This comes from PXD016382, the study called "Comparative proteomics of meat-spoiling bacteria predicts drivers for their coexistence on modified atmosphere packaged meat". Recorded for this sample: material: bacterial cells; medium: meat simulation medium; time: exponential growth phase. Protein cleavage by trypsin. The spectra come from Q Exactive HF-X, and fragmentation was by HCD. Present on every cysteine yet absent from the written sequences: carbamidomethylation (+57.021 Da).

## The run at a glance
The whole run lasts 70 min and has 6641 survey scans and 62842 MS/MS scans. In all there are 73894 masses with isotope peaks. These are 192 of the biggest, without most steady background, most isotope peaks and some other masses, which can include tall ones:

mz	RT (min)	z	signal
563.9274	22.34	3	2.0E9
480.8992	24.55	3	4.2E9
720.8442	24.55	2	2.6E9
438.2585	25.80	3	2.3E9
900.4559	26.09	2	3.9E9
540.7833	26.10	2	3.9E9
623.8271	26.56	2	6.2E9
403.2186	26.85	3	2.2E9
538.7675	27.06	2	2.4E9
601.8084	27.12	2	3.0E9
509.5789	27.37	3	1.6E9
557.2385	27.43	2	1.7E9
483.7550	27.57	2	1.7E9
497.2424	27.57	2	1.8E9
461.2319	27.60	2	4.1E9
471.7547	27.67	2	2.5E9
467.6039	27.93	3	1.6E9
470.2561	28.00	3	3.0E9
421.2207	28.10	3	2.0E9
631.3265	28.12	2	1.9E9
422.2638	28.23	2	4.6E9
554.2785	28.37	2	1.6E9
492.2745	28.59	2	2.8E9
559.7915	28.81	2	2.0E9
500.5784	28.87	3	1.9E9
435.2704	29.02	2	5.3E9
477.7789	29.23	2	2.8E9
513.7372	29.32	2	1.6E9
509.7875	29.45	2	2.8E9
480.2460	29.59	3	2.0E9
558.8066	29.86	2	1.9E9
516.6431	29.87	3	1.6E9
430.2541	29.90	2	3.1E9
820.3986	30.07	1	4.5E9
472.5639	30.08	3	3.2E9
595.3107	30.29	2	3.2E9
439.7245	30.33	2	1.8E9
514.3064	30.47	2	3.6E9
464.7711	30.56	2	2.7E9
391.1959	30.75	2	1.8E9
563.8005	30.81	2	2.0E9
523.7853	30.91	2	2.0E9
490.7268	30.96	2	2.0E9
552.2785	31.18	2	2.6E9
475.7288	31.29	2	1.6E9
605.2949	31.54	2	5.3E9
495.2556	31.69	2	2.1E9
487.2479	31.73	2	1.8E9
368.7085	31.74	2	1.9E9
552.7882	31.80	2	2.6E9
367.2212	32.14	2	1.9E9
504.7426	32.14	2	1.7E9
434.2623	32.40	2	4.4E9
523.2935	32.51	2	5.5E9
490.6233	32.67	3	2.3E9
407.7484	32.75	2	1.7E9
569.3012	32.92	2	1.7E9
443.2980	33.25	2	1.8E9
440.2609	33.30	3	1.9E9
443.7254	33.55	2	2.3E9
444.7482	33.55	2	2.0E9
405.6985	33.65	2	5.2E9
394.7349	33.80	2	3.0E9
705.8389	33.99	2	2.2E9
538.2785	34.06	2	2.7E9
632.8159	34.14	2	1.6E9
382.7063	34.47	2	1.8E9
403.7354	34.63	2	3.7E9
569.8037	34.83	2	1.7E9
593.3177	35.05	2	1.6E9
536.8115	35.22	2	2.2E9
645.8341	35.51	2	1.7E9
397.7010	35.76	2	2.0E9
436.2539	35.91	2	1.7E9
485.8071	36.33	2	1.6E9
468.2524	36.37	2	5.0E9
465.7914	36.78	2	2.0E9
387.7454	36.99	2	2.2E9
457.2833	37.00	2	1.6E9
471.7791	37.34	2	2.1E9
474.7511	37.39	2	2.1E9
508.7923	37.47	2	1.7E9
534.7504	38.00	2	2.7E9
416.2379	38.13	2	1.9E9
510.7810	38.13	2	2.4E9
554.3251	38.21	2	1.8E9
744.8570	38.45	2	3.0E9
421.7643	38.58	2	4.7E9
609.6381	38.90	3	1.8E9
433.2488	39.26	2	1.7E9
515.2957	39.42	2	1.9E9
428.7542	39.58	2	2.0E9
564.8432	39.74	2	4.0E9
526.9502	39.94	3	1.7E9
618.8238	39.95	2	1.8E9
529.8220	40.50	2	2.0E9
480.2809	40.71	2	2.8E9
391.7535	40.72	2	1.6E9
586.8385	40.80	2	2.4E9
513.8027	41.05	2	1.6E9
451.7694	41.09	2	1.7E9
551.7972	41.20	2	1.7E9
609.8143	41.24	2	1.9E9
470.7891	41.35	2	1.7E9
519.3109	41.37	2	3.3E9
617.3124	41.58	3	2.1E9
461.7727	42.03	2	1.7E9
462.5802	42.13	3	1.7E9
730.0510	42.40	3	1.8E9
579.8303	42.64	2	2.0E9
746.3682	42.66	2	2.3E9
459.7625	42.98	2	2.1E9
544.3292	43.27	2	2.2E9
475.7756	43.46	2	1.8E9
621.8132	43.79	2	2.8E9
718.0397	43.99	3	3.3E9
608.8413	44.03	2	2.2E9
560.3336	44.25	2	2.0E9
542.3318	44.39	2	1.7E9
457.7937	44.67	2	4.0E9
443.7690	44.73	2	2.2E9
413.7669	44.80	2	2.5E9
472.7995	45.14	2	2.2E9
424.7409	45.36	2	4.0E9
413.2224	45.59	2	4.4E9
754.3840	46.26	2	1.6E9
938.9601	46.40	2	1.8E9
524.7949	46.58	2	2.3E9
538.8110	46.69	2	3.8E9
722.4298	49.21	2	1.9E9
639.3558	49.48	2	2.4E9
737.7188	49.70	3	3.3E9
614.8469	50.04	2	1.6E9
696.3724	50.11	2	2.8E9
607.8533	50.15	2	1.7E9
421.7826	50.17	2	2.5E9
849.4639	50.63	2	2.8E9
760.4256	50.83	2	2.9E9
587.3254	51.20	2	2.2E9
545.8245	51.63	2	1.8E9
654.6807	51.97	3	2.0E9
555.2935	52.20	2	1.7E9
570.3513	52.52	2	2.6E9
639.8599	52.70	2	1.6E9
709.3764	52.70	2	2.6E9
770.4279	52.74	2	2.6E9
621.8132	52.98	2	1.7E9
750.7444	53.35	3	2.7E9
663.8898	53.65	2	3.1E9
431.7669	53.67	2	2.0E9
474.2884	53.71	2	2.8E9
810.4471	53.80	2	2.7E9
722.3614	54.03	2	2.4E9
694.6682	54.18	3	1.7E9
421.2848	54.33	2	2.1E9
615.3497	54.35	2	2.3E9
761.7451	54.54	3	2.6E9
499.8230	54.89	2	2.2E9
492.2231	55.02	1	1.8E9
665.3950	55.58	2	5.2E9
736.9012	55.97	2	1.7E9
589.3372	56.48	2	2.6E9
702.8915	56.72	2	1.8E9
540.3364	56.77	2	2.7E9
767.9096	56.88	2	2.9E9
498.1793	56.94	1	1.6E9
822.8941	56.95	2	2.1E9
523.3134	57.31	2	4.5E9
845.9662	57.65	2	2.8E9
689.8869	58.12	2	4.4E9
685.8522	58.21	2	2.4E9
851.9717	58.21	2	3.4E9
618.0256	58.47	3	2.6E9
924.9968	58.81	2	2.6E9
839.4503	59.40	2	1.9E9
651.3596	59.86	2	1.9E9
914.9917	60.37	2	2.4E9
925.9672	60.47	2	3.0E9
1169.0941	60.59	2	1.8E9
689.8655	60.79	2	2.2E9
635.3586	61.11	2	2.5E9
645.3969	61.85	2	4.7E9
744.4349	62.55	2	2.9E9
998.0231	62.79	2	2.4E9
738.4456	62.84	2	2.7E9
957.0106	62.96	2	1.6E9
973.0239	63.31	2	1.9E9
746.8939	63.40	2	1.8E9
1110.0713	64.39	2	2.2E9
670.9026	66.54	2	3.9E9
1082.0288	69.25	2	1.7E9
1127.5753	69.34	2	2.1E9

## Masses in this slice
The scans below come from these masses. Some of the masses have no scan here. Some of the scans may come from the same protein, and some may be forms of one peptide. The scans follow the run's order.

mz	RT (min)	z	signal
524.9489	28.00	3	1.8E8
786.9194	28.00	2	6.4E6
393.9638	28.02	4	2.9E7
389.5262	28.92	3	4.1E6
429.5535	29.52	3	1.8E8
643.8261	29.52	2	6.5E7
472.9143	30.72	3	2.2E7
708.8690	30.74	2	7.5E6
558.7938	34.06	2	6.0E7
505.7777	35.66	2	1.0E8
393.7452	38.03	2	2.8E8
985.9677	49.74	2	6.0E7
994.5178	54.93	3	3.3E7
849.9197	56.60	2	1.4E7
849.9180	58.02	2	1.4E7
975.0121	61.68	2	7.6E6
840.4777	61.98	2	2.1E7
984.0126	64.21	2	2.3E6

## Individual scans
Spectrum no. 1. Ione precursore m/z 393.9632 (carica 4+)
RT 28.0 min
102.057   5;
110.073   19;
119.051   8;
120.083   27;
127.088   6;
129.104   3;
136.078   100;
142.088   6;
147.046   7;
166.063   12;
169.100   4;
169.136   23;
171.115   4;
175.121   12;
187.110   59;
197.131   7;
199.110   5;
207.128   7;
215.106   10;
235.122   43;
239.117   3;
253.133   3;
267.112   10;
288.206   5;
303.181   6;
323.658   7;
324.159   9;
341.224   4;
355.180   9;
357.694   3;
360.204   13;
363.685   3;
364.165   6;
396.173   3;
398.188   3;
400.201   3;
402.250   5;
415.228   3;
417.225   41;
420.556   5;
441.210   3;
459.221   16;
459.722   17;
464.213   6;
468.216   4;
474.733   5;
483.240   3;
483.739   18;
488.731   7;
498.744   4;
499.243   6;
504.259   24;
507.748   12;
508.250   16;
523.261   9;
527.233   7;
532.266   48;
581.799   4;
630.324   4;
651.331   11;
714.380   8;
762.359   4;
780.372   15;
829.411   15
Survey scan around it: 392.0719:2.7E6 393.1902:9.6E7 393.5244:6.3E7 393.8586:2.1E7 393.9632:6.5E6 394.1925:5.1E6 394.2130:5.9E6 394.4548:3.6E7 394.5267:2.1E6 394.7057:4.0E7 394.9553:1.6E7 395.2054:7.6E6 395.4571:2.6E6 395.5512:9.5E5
Ranked matches:
#1 RGDKDTALANENIR	probable, 90%
From: Peptide ABC transporter substrate-binding protein (RAK27_15790, A0AAW9JWV7)
Identified fragments: y1 175.121 | y2 288.206 | b7-18^2 363.685 | b7-17^2 364.165 | y3 402.250 | y7^2 415.228

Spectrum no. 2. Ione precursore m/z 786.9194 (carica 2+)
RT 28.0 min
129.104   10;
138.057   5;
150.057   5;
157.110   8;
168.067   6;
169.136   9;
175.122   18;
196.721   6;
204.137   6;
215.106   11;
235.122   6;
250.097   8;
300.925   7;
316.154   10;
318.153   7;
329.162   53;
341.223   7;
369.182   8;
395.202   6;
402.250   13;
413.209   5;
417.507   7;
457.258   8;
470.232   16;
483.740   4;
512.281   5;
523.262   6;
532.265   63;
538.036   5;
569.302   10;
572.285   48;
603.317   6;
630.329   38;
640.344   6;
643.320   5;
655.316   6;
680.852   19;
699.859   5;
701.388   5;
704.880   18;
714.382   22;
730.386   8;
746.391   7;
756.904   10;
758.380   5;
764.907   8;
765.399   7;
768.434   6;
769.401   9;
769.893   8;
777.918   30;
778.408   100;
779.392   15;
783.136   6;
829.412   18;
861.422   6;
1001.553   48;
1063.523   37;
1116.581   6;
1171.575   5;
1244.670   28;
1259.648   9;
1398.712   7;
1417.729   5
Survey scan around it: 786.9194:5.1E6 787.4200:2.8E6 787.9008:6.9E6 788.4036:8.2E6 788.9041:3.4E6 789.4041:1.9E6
Ranked matches:
#1 RGDKDTALANENIR	probable, 90%
From: Peptide ABC transporter substrate-binding protein (RAK27_15790, A0AAW9JWV7)
Identified fragments: y1-18 157.110 | y1 175.122 | b3 329.162 | y3 402.250 | b4 457.258 | b5 572.285 | b12^2 643.320 | b6-18 655.316 | b13^2 699.859 | prec-18^2 777.918 | prec-17^2 778.408 | y9 1001.553 | y10 1116.581 | b11 1171.575 | y11 1244.670 | b13 1398.712

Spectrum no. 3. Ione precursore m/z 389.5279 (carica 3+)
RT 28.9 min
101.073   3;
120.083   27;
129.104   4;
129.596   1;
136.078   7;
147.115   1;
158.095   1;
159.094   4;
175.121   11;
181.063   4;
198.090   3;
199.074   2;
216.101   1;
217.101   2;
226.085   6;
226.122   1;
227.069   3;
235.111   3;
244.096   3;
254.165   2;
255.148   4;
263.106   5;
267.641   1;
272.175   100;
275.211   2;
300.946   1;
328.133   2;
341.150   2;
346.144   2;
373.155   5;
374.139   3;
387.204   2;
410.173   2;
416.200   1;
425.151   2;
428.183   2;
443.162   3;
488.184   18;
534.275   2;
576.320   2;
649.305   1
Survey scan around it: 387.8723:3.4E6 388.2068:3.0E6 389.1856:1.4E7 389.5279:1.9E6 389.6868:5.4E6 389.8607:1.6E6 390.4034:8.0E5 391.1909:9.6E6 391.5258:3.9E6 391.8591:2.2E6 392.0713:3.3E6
Ranked matches:
#1 KN[-17.0265]DSYWDKK	outside chance, 35%
From: Peptide ABC transporter substrate-binding protein (RAK27_15790, A0AAW9JWV7), if the peptide is right
Identified fragments: y1-18 129.104 | y2-17^2 129.596 | Imm-Y 136.078 | y1 147.115 | Imm-W 159.094 | b2 226.122 | y2 275.211 | b3 341.150 | b4-18 410.173 | b4 428.183 | y4 576.320

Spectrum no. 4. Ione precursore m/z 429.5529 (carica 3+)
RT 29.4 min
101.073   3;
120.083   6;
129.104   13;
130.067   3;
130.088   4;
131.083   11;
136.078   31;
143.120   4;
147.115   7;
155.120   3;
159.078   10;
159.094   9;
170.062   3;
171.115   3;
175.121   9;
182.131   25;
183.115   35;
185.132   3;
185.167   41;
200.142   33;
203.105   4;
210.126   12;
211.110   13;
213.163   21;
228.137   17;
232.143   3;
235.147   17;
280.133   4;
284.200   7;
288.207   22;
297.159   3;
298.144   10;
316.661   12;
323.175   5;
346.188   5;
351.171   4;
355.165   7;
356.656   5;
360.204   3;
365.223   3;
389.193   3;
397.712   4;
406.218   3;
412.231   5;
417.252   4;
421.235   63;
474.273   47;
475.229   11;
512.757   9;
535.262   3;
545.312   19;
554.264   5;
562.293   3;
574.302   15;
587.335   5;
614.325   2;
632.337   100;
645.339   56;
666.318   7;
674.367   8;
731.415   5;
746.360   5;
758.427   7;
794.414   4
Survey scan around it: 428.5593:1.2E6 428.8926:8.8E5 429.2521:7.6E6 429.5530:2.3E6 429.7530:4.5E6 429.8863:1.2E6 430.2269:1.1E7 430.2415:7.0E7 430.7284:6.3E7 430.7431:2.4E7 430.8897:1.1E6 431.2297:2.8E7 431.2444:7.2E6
Ranked matches:
#1 YVTEKGEDFAK	secure, 99%
From: Peptide ABC transporter substrate-binding protein (RAK27_15790, A0AAW9JWV7)
Identified fragments: Imm-F 120.083 | y1-18 129.104 | y1-17 130.088 | Imm-Y 136.078 | y1 147.115 | y3^2 183.115 | y2-18 200.142 | a2 235.147 | y3 365.223 | y7-17^2 389.193 | y7^2 397.712 | b4-18 475.229 | y9^2 512.757 | y10^2 562.293 | y6 666.318 | y7 794.414
Likely co-fragmented peptide: QVSAGELR, charge 2, m/z 430.24; its peaks: y1 175.121 | b2 228.137 | y2 288.207 | y3 417.252 | y4 474.273 | y5 545.312 | y7 731.415

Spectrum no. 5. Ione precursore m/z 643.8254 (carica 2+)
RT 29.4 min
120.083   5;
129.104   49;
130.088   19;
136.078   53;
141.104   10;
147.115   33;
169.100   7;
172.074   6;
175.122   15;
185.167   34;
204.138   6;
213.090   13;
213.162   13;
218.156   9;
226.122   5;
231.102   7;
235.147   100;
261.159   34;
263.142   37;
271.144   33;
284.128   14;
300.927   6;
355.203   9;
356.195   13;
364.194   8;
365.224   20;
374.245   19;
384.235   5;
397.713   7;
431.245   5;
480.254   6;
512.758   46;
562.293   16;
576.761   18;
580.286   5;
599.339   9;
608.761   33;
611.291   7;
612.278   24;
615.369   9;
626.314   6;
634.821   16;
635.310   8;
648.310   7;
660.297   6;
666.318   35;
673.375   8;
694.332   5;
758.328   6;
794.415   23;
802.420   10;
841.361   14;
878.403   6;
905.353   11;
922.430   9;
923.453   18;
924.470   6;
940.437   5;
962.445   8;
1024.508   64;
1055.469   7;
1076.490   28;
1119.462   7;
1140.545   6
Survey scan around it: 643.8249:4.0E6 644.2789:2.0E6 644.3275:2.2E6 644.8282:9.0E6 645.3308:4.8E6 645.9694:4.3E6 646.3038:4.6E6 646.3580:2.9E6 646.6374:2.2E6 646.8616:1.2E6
Same neutral mass as scan 4, in a different charge state and at about the same time. Shared peaks include scan 4's y1, y3, y6, y7, y7^2, y9^2 and y10^2.
Ranked matches:
#1 YVTEKGEDFAK	secure, 99%
From: Peptide ABC transporter substrate-binding protein (RAK27_15790, A0AAW9JWV7)
Identified fragments: Imm-F 120.083 | y1-18 129.104 | y1-17 130.088 | Imm-Y 136.078 | y1 147.115 | internal TE-18 213.090 | y2 218.156 | internal TE 231.102 | a2 235.147 | b2 263.142 | b3 364.194 | y3 365.224 | y7^2 397.713 | y4 480.254 | y9^2 512.758 | y10^2 562.293 | prec-18^2 634.821 | prec-17^2 635.310 | y6-18 648.310 | y6 666.318 | y7 794.415 | b8 922.430 | y8 923.453 | y9 1024.508 | b10 1140.545
Likely co-fragmented peptide: APDVM[+15.9949]M[+15.9949]SAYDR, charge 2, m/z 644.28; its peaks: b2 169.100 | y1 175.122 | b3 284.128 | y5 611.291 | y6 758.328 | y9 1119.462

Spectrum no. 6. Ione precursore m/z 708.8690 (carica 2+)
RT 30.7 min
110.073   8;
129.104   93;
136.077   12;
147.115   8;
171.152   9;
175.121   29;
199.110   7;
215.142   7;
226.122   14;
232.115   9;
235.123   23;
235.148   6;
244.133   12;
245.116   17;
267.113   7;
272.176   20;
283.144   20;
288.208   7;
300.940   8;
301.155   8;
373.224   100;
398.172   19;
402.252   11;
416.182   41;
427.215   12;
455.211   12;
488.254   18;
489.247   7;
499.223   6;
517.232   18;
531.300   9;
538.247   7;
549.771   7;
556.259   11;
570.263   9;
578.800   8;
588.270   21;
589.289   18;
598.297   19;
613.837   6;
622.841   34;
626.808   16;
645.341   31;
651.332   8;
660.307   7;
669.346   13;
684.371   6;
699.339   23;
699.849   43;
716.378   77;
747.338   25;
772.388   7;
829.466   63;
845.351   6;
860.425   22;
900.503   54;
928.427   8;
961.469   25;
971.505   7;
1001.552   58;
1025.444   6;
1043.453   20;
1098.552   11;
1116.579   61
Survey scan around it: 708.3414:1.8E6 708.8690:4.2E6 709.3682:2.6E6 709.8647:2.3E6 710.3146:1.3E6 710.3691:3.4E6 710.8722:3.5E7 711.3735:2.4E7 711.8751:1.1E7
Compared with scan 1, this peptide measures about 156.10 Da lighter. Recurring here: that scan's y1, y2 and y3.
Ranked matches:
#1 GDKDTALANENIR	secure, 99%
From: Peptide ABC transporter substrate-binding protein (RAK27_15790, A0AAW9JWV7)
Identified fragments: y1 175.121 | internal DK 244.133 | b3-18 283.144 | y2 288.208 | b3 301.155 | b4-18 398.172 | y3 402.252 | b4 416.182 | b5-18 499.223 | b5 517.232 | y4 531.300 | b11-18^2 556.259 | b6-18 570.263 | b6 588.270 | y11-18^2 613.837 | y11^2 622.841 | y5 645.341 | y6 716.378 | b8 772.388 | y7 829.466 | y8 900.503 | y9 1001.552 | y10 1116.579
Likely co-fragmented peptide: YGPHTLSGDDPTR, charge 2, m/z 708.34; its peaks: y3 373.224 | b4 455.211 | y4 488.254 | y6 660.307 | b6 669.346 | y7 747.338 | y8 860.425 | b9 928.427 | y9 961.469 | b10 1043.453

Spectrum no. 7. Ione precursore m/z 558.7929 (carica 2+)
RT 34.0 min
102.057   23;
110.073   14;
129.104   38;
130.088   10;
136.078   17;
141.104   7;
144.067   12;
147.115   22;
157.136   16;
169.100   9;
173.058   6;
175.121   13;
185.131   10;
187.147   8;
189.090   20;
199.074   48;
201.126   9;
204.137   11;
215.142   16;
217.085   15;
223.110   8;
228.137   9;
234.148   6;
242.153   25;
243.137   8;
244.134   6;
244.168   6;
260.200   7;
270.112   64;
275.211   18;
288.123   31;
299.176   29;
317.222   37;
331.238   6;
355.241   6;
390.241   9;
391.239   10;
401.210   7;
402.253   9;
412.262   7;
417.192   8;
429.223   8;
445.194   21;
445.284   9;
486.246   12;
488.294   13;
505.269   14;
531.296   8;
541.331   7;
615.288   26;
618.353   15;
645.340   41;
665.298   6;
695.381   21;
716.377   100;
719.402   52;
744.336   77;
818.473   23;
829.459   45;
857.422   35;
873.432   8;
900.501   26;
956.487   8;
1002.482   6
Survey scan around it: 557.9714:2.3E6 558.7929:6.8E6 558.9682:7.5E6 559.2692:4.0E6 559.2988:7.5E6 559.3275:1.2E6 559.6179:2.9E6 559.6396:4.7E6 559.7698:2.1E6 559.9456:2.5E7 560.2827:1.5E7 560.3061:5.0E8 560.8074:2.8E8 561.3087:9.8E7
Relative to scan 6, the neutral mass is about 300.15 Da lighter. Shared peaks include that scan's y1, y3, y4, y5, y6, y7 and y8. Shifted by that mass: that scan's b5 to 217.085 (b2 here), b6 to 288.123 (b3 here).
Ranked matches:
#1 DTALANENIR	secure, 99%
From: Peptide ABC transporter substrate-binding protein (RAK27_15790, A0AAW9JWV7)
Identified fragments: Imm-E 102.057 | y1 175.121 | a2 189.090 | b2-18 199.074 | b2 217.085 | b3-18 270.112 | b3 288.123 | internal LAN 299.176 | b4 401.210 | y3 402.253 | y4 531.296 | y5 645.340 | y6 716.377 | y7 829.459 | y8 900.501
Likely co-fragmented peptide: RGNTGEELVTLDDKK, charge 3, m/z 558.97; its peaks: y1 147.115 | y2 275.211 | y3 390.241 | b4 429.223 | b5 486.246 | y4 505.269 | y5 618.353 | y6 719.402 | b7 744.336 | y7 818.473 | b8 857.422 | b9 956.487

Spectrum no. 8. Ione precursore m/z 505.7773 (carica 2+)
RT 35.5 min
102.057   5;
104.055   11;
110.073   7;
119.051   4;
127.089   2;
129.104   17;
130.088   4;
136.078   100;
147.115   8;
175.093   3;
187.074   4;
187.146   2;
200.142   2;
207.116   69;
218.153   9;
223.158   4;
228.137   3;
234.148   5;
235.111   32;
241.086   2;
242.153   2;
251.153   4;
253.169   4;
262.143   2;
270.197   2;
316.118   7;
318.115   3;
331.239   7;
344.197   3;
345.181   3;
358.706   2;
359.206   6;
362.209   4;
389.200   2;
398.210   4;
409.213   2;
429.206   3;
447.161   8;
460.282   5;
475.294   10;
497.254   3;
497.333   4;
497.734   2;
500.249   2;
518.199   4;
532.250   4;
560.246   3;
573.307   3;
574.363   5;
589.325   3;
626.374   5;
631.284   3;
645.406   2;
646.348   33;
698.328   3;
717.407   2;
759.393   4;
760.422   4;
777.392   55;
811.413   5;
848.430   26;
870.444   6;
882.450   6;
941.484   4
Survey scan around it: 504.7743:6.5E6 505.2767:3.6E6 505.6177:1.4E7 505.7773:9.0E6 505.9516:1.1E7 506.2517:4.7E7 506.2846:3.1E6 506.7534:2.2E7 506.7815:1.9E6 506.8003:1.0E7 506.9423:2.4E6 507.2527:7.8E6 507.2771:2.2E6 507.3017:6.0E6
Ranked matches:
#1 KAISMAFDK	uncertain, 45%
#2 KALSMAFDK	uncertain, 45%
These differ only by I and L, which have the same mass.
From: Peptide ABC transporter substrate-binding protein (RAK27_15790, A0AAW9JWV7)
Identified fragments under the best match: Imm-M 104.055 | y1-18 129.104 | y1-17 130.088 | y1 147.115 | b2 200.142 | y2 262.143 | y3 409.213 | y6 698.328 | y7 811.413 | y8 882.450
Likely co-fragmented peptide: LRVQEEDAVIQSK, charge 3, m/z 505.62; its peaks: y2 234.148 | b2 270.197 | y3 362.209 | y4 475.294 | y5 574.363 | b5 626.374 | y6 645.406 | b7 870.444 | b8 941.484

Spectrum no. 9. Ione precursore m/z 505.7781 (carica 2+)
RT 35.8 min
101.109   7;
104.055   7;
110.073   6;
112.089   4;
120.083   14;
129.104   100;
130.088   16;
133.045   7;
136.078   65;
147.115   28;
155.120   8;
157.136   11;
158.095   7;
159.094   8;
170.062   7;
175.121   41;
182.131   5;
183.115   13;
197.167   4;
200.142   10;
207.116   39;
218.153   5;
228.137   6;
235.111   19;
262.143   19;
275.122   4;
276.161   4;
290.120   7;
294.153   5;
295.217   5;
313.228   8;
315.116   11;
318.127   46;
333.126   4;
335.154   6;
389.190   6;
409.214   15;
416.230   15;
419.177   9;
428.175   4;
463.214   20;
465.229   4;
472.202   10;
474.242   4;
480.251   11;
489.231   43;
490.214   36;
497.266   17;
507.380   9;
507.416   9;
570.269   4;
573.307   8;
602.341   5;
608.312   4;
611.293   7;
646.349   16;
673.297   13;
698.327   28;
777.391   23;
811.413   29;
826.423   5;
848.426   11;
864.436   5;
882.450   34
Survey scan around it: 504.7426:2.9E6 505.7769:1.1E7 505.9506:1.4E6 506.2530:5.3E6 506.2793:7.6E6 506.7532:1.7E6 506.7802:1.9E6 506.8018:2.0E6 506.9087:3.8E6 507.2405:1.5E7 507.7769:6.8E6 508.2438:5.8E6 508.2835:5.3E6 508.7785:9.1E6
Ranked matches:
#1 KAISMAFDK	uncertain, 50%
#2 KALSMAFDK	uncertain, 50%
These differ only by I and L, which have the same mass.
From: Peptide ABC transporter substrate-binding protein (RAK27_15790, A0AAW9JWV7)
Identified fragments under the best match: a1 101.109 | Imm-M 104.055 | Imm-F 120.083 | y1-18 129.104 | y1-17 130.088 | y1 147.115 | b2-18 182.131 | b2-17 183.115 | b2 200.142 | y2 262.143 | internal SMA 290.120 | b3-18 295.217 | b3 313.228 | y3 409.214 | y4 480.251 | prec-17^2 497.266 | b6 602.341 | y5 611.293 | y6 698.327 | y7 811.413 | b8 864.436 | y8 882.450

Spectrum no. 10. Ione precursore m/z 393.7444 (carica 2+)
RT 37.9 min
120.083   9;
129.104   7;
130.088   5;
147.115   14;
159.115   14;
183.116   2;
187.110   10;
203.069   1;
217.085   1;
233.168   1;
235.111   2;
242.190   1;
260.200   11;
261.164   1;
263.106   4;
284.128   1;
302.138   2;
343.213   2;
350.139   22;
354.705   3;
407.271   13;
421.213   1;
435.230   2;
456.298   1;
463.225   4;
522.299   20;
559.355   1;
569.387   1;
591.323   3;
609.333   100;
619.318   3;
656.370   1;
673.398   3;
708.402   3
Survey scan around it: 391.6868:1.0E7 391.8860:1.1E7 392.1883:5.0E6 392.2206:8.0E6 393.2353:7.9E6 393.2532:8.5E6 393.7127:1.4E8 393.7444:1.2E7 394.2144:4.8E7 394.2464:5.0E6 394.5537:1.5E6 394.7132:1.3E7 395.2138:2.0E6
Ranked matches:
#1 LNAVELK	favoured, 65%
#2 INVDVVK	outside chance, 5%
More than one peptide fits the precursor and some of the fragments.
Identified fragments under the best match: y1-17 130.088 | y1 147.115 | y2 260.200 | y5 559.355 | y6-17 656.370 | y6 673.398

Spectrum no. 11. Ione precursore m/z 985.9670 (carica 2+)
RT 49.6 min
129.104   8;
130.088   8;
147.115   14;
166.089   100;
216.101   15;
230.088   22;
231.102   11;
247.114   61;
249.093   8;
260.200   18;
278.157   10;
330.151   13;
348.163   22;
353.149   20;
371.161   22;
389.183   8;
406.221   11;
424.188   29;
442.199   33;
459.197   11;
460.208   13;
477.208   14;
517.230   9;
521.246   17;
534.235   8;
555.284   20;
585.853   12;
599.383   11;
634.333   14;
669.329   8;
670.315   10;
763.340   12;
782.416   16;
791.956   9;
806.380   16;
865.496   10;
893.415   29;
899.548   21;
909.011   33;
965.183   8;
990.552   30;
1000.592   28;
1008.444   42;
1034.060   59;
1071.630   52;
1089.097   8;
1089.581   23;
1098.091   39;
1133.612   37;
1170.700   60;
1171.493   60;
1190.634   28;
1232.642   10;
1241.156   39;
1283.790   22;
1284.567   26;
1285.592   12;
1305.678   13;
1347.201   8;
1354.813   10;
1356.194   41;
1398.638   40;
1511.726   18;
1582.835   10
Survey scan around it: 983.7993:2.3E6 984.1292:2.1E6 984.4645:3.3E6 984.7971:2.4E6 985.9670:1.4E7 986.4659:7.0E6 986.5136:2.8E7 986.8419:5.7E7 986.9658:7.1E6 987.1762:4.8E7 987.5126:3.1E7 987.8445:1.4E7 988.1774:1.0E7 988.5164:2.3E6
Ranked matches:
#1 ETGTALNLYDSGDIDQMK	secure, 99%
From: Peptide ABC transporter substrate-binding protein (RAK27_15790, A0AAW9JWV7)
Identified fragments: y1-18 129.104 | y1-17 130.088 | y1 147.115 | b2 231.102 | y2 278.157 | b4-18 371.161 | y3 406.221 | b5-18 442.199 | b5 460.208 | y4 521.246 | b6-18 555.284 | y5 634.333 | b7-18 669.329 | b7-17 670.315 | b8-18 782.416 | y7 806.380 | y8 893.415 | y9 1008.444 | y12 1398.638 | y13 1511.726
Likely co-fragmented peptide: VM[+15.9949]TETNAQSYSFNNAIVATGSRPIEIK, charge 3, m/z 986.51; its peaks: b2 247.114 | y2 260.200 | b3 348.163 | b4 477.208 | y5 599.383 | b7 763.340 | y8 899.548 | y9 1000.592 | y10 1071.630 | y11 1170.700 | y12 1283.790 | y13 1354.813

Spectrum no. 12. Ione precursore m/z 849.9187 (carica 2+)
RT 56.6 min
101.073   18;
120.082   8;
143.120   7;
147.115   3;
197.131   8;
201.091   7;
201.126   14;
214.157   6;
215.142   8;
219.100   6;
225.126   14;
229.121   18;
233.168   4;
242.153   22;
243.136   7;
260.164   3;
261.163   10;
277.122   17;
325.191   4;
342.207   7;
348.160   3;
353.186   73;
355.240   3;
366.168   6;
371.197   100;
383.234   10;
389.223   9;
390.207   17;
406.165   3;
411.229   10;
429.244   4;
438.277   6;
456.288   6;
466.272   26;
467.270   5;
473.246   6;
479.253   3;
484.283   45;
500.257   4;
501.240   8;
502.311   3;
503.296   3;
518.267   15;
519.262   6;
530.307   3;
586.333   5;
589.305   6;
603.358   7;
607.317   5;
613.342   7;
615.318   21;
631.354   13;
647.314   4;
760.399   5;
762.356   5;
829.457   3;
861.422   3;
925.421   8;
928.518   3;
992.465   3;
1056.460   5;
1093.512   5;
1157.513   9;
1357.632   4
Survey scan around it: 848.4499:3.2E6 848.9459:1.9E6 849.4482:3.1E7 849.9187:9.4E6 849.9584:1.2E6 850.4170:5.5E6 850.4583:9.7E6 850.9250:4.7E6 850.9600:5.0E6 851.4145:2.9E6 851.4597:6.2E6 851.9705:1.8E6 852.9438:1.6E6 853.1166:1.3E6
Ranked matches:
#1 DLLSLTMYM[+15.9949]PQNEK	secure, 99%
From: Peptide ABC transporter substrate-binding protein (RAK27_15790, A0AAW9JWV7)
Identified fragments: Imm-Q 101.073 | y1 147.115 | a2 201.126 | b2 229.121 | b3 342.207 | y3 390.207 | b4-18 411.229 | b4 429.244 | y4-18 500.257 | y4-17 501.240 | y4 518.267 | y5 615.318 | y6 762.356 | y7-64 861.422 | y7 925.421 | y8-64 992.465 | y8 1056.460 | y9-64 1093.512 | y9 1157.513 | y11 1357.632

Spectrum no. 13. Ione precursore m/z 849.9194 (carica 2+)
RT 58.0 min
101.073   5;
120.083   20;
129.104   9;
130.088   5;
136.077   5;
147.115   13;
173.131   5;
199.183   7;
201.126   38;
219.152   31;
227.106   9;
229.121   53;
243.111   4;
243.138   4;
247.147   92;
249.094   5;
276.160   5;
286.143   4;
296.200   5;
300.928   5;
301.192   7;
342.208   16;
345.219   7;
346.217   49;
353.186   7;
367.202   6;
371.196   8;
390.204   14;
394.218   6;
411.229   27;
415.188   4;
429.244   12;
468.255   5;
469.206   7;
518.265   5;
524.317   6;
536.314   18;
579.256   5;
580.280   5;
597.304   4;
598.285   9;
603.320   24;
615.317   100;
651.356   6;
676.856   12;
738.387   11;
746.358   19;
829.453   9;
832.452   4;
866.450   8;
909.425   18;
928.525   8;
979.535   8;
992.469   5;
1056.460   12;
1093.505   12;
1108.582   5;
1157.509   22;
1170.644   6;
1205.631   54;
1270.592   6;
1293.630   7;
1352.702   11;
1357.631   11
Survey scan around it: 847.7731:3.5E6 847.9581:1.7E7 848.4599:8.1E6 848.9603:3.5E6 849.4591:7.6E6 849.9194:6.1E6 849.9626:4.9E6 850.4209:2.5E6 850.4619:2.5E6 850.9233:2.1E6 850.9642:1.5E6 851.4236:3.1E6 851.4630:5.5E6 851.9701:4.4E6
The same precursor as scan 12. A modification may sit on another residue here, which would move the fragments between the two sites. Recurring here: that scan's b4, y1, y3, y4, y5, y8, y9 and y11.
Ranked matches:
#1 DLLSLTM[+15.9949]YMPQNEK	secure, 99%
From: Peptide ABC transporter substrate-binding protein (RAK27_15790, A0AAW9JWV7)
Identified fragments: Imm-Q 101.073 | y1-18 129.104 | y1-17 130.088 | Imm-Y 136.077 | y1 147.115 | a2 201.126 | b2 229.121 | internal QN 243.111 | internal TM[+15.9949] 249.094 | y2 276.160 | b3 342.208 | y3 390.204 | b4-18 411.229 | b4 429.244 | y4 518.265 | b5-18 524.317 | y9^2 579.256 | y5-18 597.304 | y5-17 598.285 | y5 615.317 | y6 746.358 | y7 909.425 | y8-64 992.469 | y8 1056.460 | y9-64 1093.505 | y9 1157.509 | y10 1270.592 | y11-64 1293.630 | y11 1357.631
Likely co-fragmented peptide: VGEEIEIVGINEAPTK, charge 2, m/z 849.46; its peaks: b3 286.143 | y3 345.219 | b4 415.188 | y8 829.453 | y9 928.525 | y11 1170.644

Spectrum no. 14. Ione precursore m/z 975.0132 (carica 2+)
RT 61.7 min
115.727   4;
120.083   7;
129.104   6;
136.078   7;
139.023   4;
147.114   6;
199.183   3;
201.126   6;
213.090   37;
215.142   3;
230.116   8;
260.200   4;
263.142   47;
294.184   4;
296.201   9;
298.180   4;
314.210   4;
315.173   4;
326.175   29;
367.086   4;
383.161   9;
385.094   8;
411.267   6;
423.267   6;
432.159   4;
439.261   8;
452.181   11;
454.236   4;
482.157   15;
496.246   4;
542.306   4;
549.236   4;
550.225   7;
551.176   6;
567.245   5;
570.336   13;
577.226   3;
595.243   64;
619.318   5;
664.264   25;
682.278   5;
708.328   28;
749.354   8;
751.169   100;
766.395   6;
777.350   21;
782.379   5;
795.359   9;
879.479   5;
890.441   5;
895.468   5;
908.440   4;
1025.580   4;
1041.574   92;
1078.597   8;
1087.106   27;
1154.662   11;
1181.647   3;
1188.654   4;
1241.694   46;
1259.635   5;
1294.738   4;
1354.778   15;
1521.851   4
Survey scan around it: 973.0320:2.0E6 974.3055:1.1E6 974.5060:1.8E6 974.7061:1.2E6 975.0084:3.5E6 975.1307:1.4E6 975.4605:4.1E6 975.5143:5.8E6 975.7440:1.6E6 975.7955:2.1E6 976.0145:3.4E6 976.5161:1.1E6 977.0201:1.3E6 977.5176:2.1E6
Ranked matches:
#1 D[-18.0106]GDPDLISIPTSSVFYLK	outside chance, 30%
#2 DGD[-18.0106]PDLISIPTSSVFYLK	outside chance, 30%
#3 DGDPD[-18.0106]LISIPTSSVFYLK	outside chance, 25%
Too few site-determining ions to place the modification firmly.
From: Peptide ABC transporter substrate-binding protein (RAK27_15790, A0AAW9JWV7)
Identified fragments under the best match: Imm-F 120.083 | y1-18 129.104 | Imm-Y 136.078 | y1 147.114 | internal IS 201.126 | internal DP 213.090 | y2 260.200 | internal LIS-18 296.201 | internal SIP 298.180 | internal LIS 314.210 | internal PDL 326.175 | internal ISIP 411.267 | y3 423.267 | internal PDLI 439.261 | b5 482.157 | a6 567.245 | y4 570.336 | b6 595.243 | internal PTSSVF 619.318 | b7 708.328 | b8-18 777.350 | b8 795.359 | b9-18 890.441 | b9 908.440 | y9 1041.574 | y10 1154.662 | y11 1241.694 | y12 1354.778

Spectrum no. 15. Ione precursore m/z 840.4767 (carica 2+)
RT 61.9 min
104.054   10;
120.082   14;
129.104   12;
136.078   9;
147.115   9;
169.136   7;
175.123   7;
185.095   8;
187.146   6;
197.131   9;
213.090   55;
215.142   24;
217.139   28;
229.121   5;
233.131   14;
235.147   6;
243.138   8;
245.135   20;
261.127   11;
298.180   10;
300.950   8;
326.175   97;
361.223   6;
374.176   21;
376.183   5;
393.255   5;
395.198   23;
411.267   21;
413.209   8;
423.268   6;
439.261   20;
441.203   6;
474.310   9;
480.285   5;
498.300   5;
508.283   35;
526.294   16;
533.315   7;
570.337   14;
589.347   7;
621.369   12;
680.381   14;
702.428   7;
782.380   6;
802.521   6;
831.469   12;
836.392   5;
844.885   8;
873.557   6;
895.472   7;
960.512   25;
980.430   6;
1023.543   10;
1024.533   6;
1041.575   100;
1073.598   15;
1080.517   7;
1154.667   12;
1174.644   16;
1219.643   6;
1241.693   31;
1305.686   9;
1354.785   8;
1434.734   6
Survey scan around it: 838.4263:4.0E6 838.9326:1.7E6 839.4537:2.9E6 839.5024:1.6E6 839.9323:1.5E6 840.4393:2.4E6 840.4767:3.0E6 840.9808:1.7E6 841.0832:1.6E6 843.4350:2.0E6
Ranked matches:
#1 PDLISIPTSSVFYLK	secure, 99%
From: Peptide ABC transporter substrate-binding protein (RAK27_15790, A0AAW9JWV7)
Identified fragments: Imm-F 120.082 | y1-18 129.104 | Imm-Y 136.078 | y1 147.115 | a2 185.095 | b2 213.090 | internal DL 229.121 | a3 298.180 | b3 326.175 | a4 411.267 | y3 423.268 | b4 439.261 | a5 498.300 | b5-18 508.283 | b5 526.294 | y4 570.337 | b6-18 621.369 | prec-18^2 831.469 | y9 1041.575 | y10 1154.667 | y11 1241.693 | y12 1354.785

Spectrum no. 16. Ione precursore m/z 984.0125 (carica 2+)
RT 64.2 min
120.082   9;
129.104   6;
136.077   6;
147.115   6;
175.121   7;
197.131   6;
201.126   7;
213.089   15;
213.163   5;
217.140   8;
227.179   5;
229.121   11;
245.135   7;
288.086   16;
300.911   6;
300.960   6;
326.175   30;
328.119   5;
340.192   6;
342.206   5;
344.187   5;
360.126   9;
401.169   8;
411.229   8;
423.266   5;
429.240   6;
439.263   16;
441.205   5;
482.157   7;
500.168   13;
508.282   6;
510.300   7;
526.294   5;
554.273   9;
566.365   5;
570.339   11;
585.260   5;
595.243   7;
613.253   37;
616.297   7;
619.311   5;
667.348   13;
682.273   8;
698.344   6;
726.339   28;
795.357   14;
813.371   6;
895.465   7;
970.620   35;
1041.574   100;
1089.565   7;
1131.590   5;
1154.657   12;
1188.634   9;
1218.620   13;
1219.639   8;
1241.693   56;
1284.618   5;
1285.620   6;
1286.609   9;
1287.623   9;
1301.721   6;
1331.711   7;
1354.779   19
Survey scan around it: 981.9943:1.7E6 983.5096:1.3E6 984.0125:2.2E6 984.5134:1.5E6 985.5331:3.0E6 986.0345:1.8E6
Compared with scan 15, the neutral mass is about 287.07 Da heavier. Shared peaks include that scan's y1, y3, y4, y9, y10, y11 and y12. Shifted by that mass: that scan's b2 to 500.168 (b5 here), b3 to 613.253 (b6 here), b4 to 726.339 (b7 here), b5 to 813.371 (b8 here).
Ranked matches:
#1 DGDPDLISIPTSSVFYLK	probable, 90%
From: Peptide ABC transporter substrate-binding protein (RAK27_15790, A0AAW9JWV7)
Identified fragments: Imm-F 120.082 | y1-18 129.104 | Imm-Y 136.077 | y1 147.115 | internal IS 201.126 | internal DP 213.089 | internal LI 227.179 | internal DL 229.121 | b3 288.086 | internal PDL 326.175 | internal DPD 328.119 | internal DLI 342.206 | y3 423.266 | internal DLIS 429.240 | internal PDLI 439.263 | internal DPDL 441.205 | b5-18 482.157 | b5 500.168 | internal PDLIS 526.294 | y4 570.339 | a6 585.260 | b6-18 595.243 | b6 613.253 | a7 698.344 | b7 726.339 | b8-18 795.357 | b8 813.371 | y9 1041.574 | y10 1154.657 | y11 1241.693 | y12 1354.779

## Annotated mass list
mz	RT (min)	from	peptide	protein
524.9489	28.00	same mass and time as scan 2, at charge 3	RGDKDTALANENIR	Peptide ABC transporter substrate-binding protein (A0AAW9JWV7)
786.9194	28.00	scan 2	RGDKDTALANENIR	Peptide ABC transporter substrate-binding protein (A0AAW9JWV7)
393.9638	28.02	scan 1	RGDKDTALANENIR	Peptide ABC transporter substrate-binding protein (A0AAW9JWV7)
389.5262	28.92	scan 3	KN[-17.0265]DSYWDKK (only a guess)	Peptide ABC transporter substrate-binding protein (A0AAW9JWV7), if the peptide is right
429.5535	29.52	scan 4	YVTEKGEDFAK	Peptide ABC transporter substrate-binding protein (A0AAW9JWV7)
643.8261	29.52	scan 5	YVTEKGEDFAK	Peptide ABC transporter substrate-binding protein (A0AAW9JWV7)
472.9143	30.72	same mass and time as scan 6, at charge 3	GDKDTALANENIR	Peptide ABC transporter substrate-binding protein (A0AAW9JWV7)
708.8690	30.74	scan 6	GDKDTALANENIR	Peptide ABC transporter substrate-binding protein (A0AAW9JWV7)
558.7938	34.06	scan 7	DTALANENIR	Peptide ABC transporter substrate-binding protein (A0AAW9JWV7)
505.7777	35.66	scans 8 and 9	KAISMAFDK (I or L uncertain)	Peptide ABC transporter substrate-binding protein (A0AAW9JWV7)
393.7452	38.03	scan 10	LNAVELK (uncertain)	-
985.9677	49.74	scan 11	ETGTALNLYDSGDIDQMK	Peptide ABC transporter substrate-binding protein (A0AAW9JWV7)
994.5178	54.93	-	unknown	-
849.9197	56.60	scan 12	DLLSLTMYM[+15.9949]PQNEK	Peptide ABC transporter substrate-binding protein (A0AAW9JWV7)
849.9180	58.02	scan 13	DLLSLTM[+15.9949]YMPQNEK	Peptide ABC transporter substrate-binding protein (A0AAW9JWV7)
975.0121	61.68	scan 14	D[-18.0106]GDPDLISIPTSSVFYLK (site uncertain)	Peptide ABC transporter substrate-binding protein (A0AAW9JWV7)
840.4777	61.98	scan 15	PDLISIPTSSVFYLK	Peptide ABC transporter substrate-binding protein (A0AAW9JWV7)
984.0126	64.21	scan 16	DGDPDLISIPTSSVFYLK	Peptide ABC transporter substrate-binding protein (A0AAW9JWV7)

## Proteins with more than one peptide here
- Scans 1, 2, 4, 5, 6, 7, 8, 9, 11, 12, 13, 14, 15 and 16: 9 peptides of Peptide ABC transporter substrate-binding protein (RAK27_15790, A0AAW9JWV7). These scans cover residues 193-217, 266-283, 293-310 and 315-337 of its 562 residues. Scan 3 may belong here too.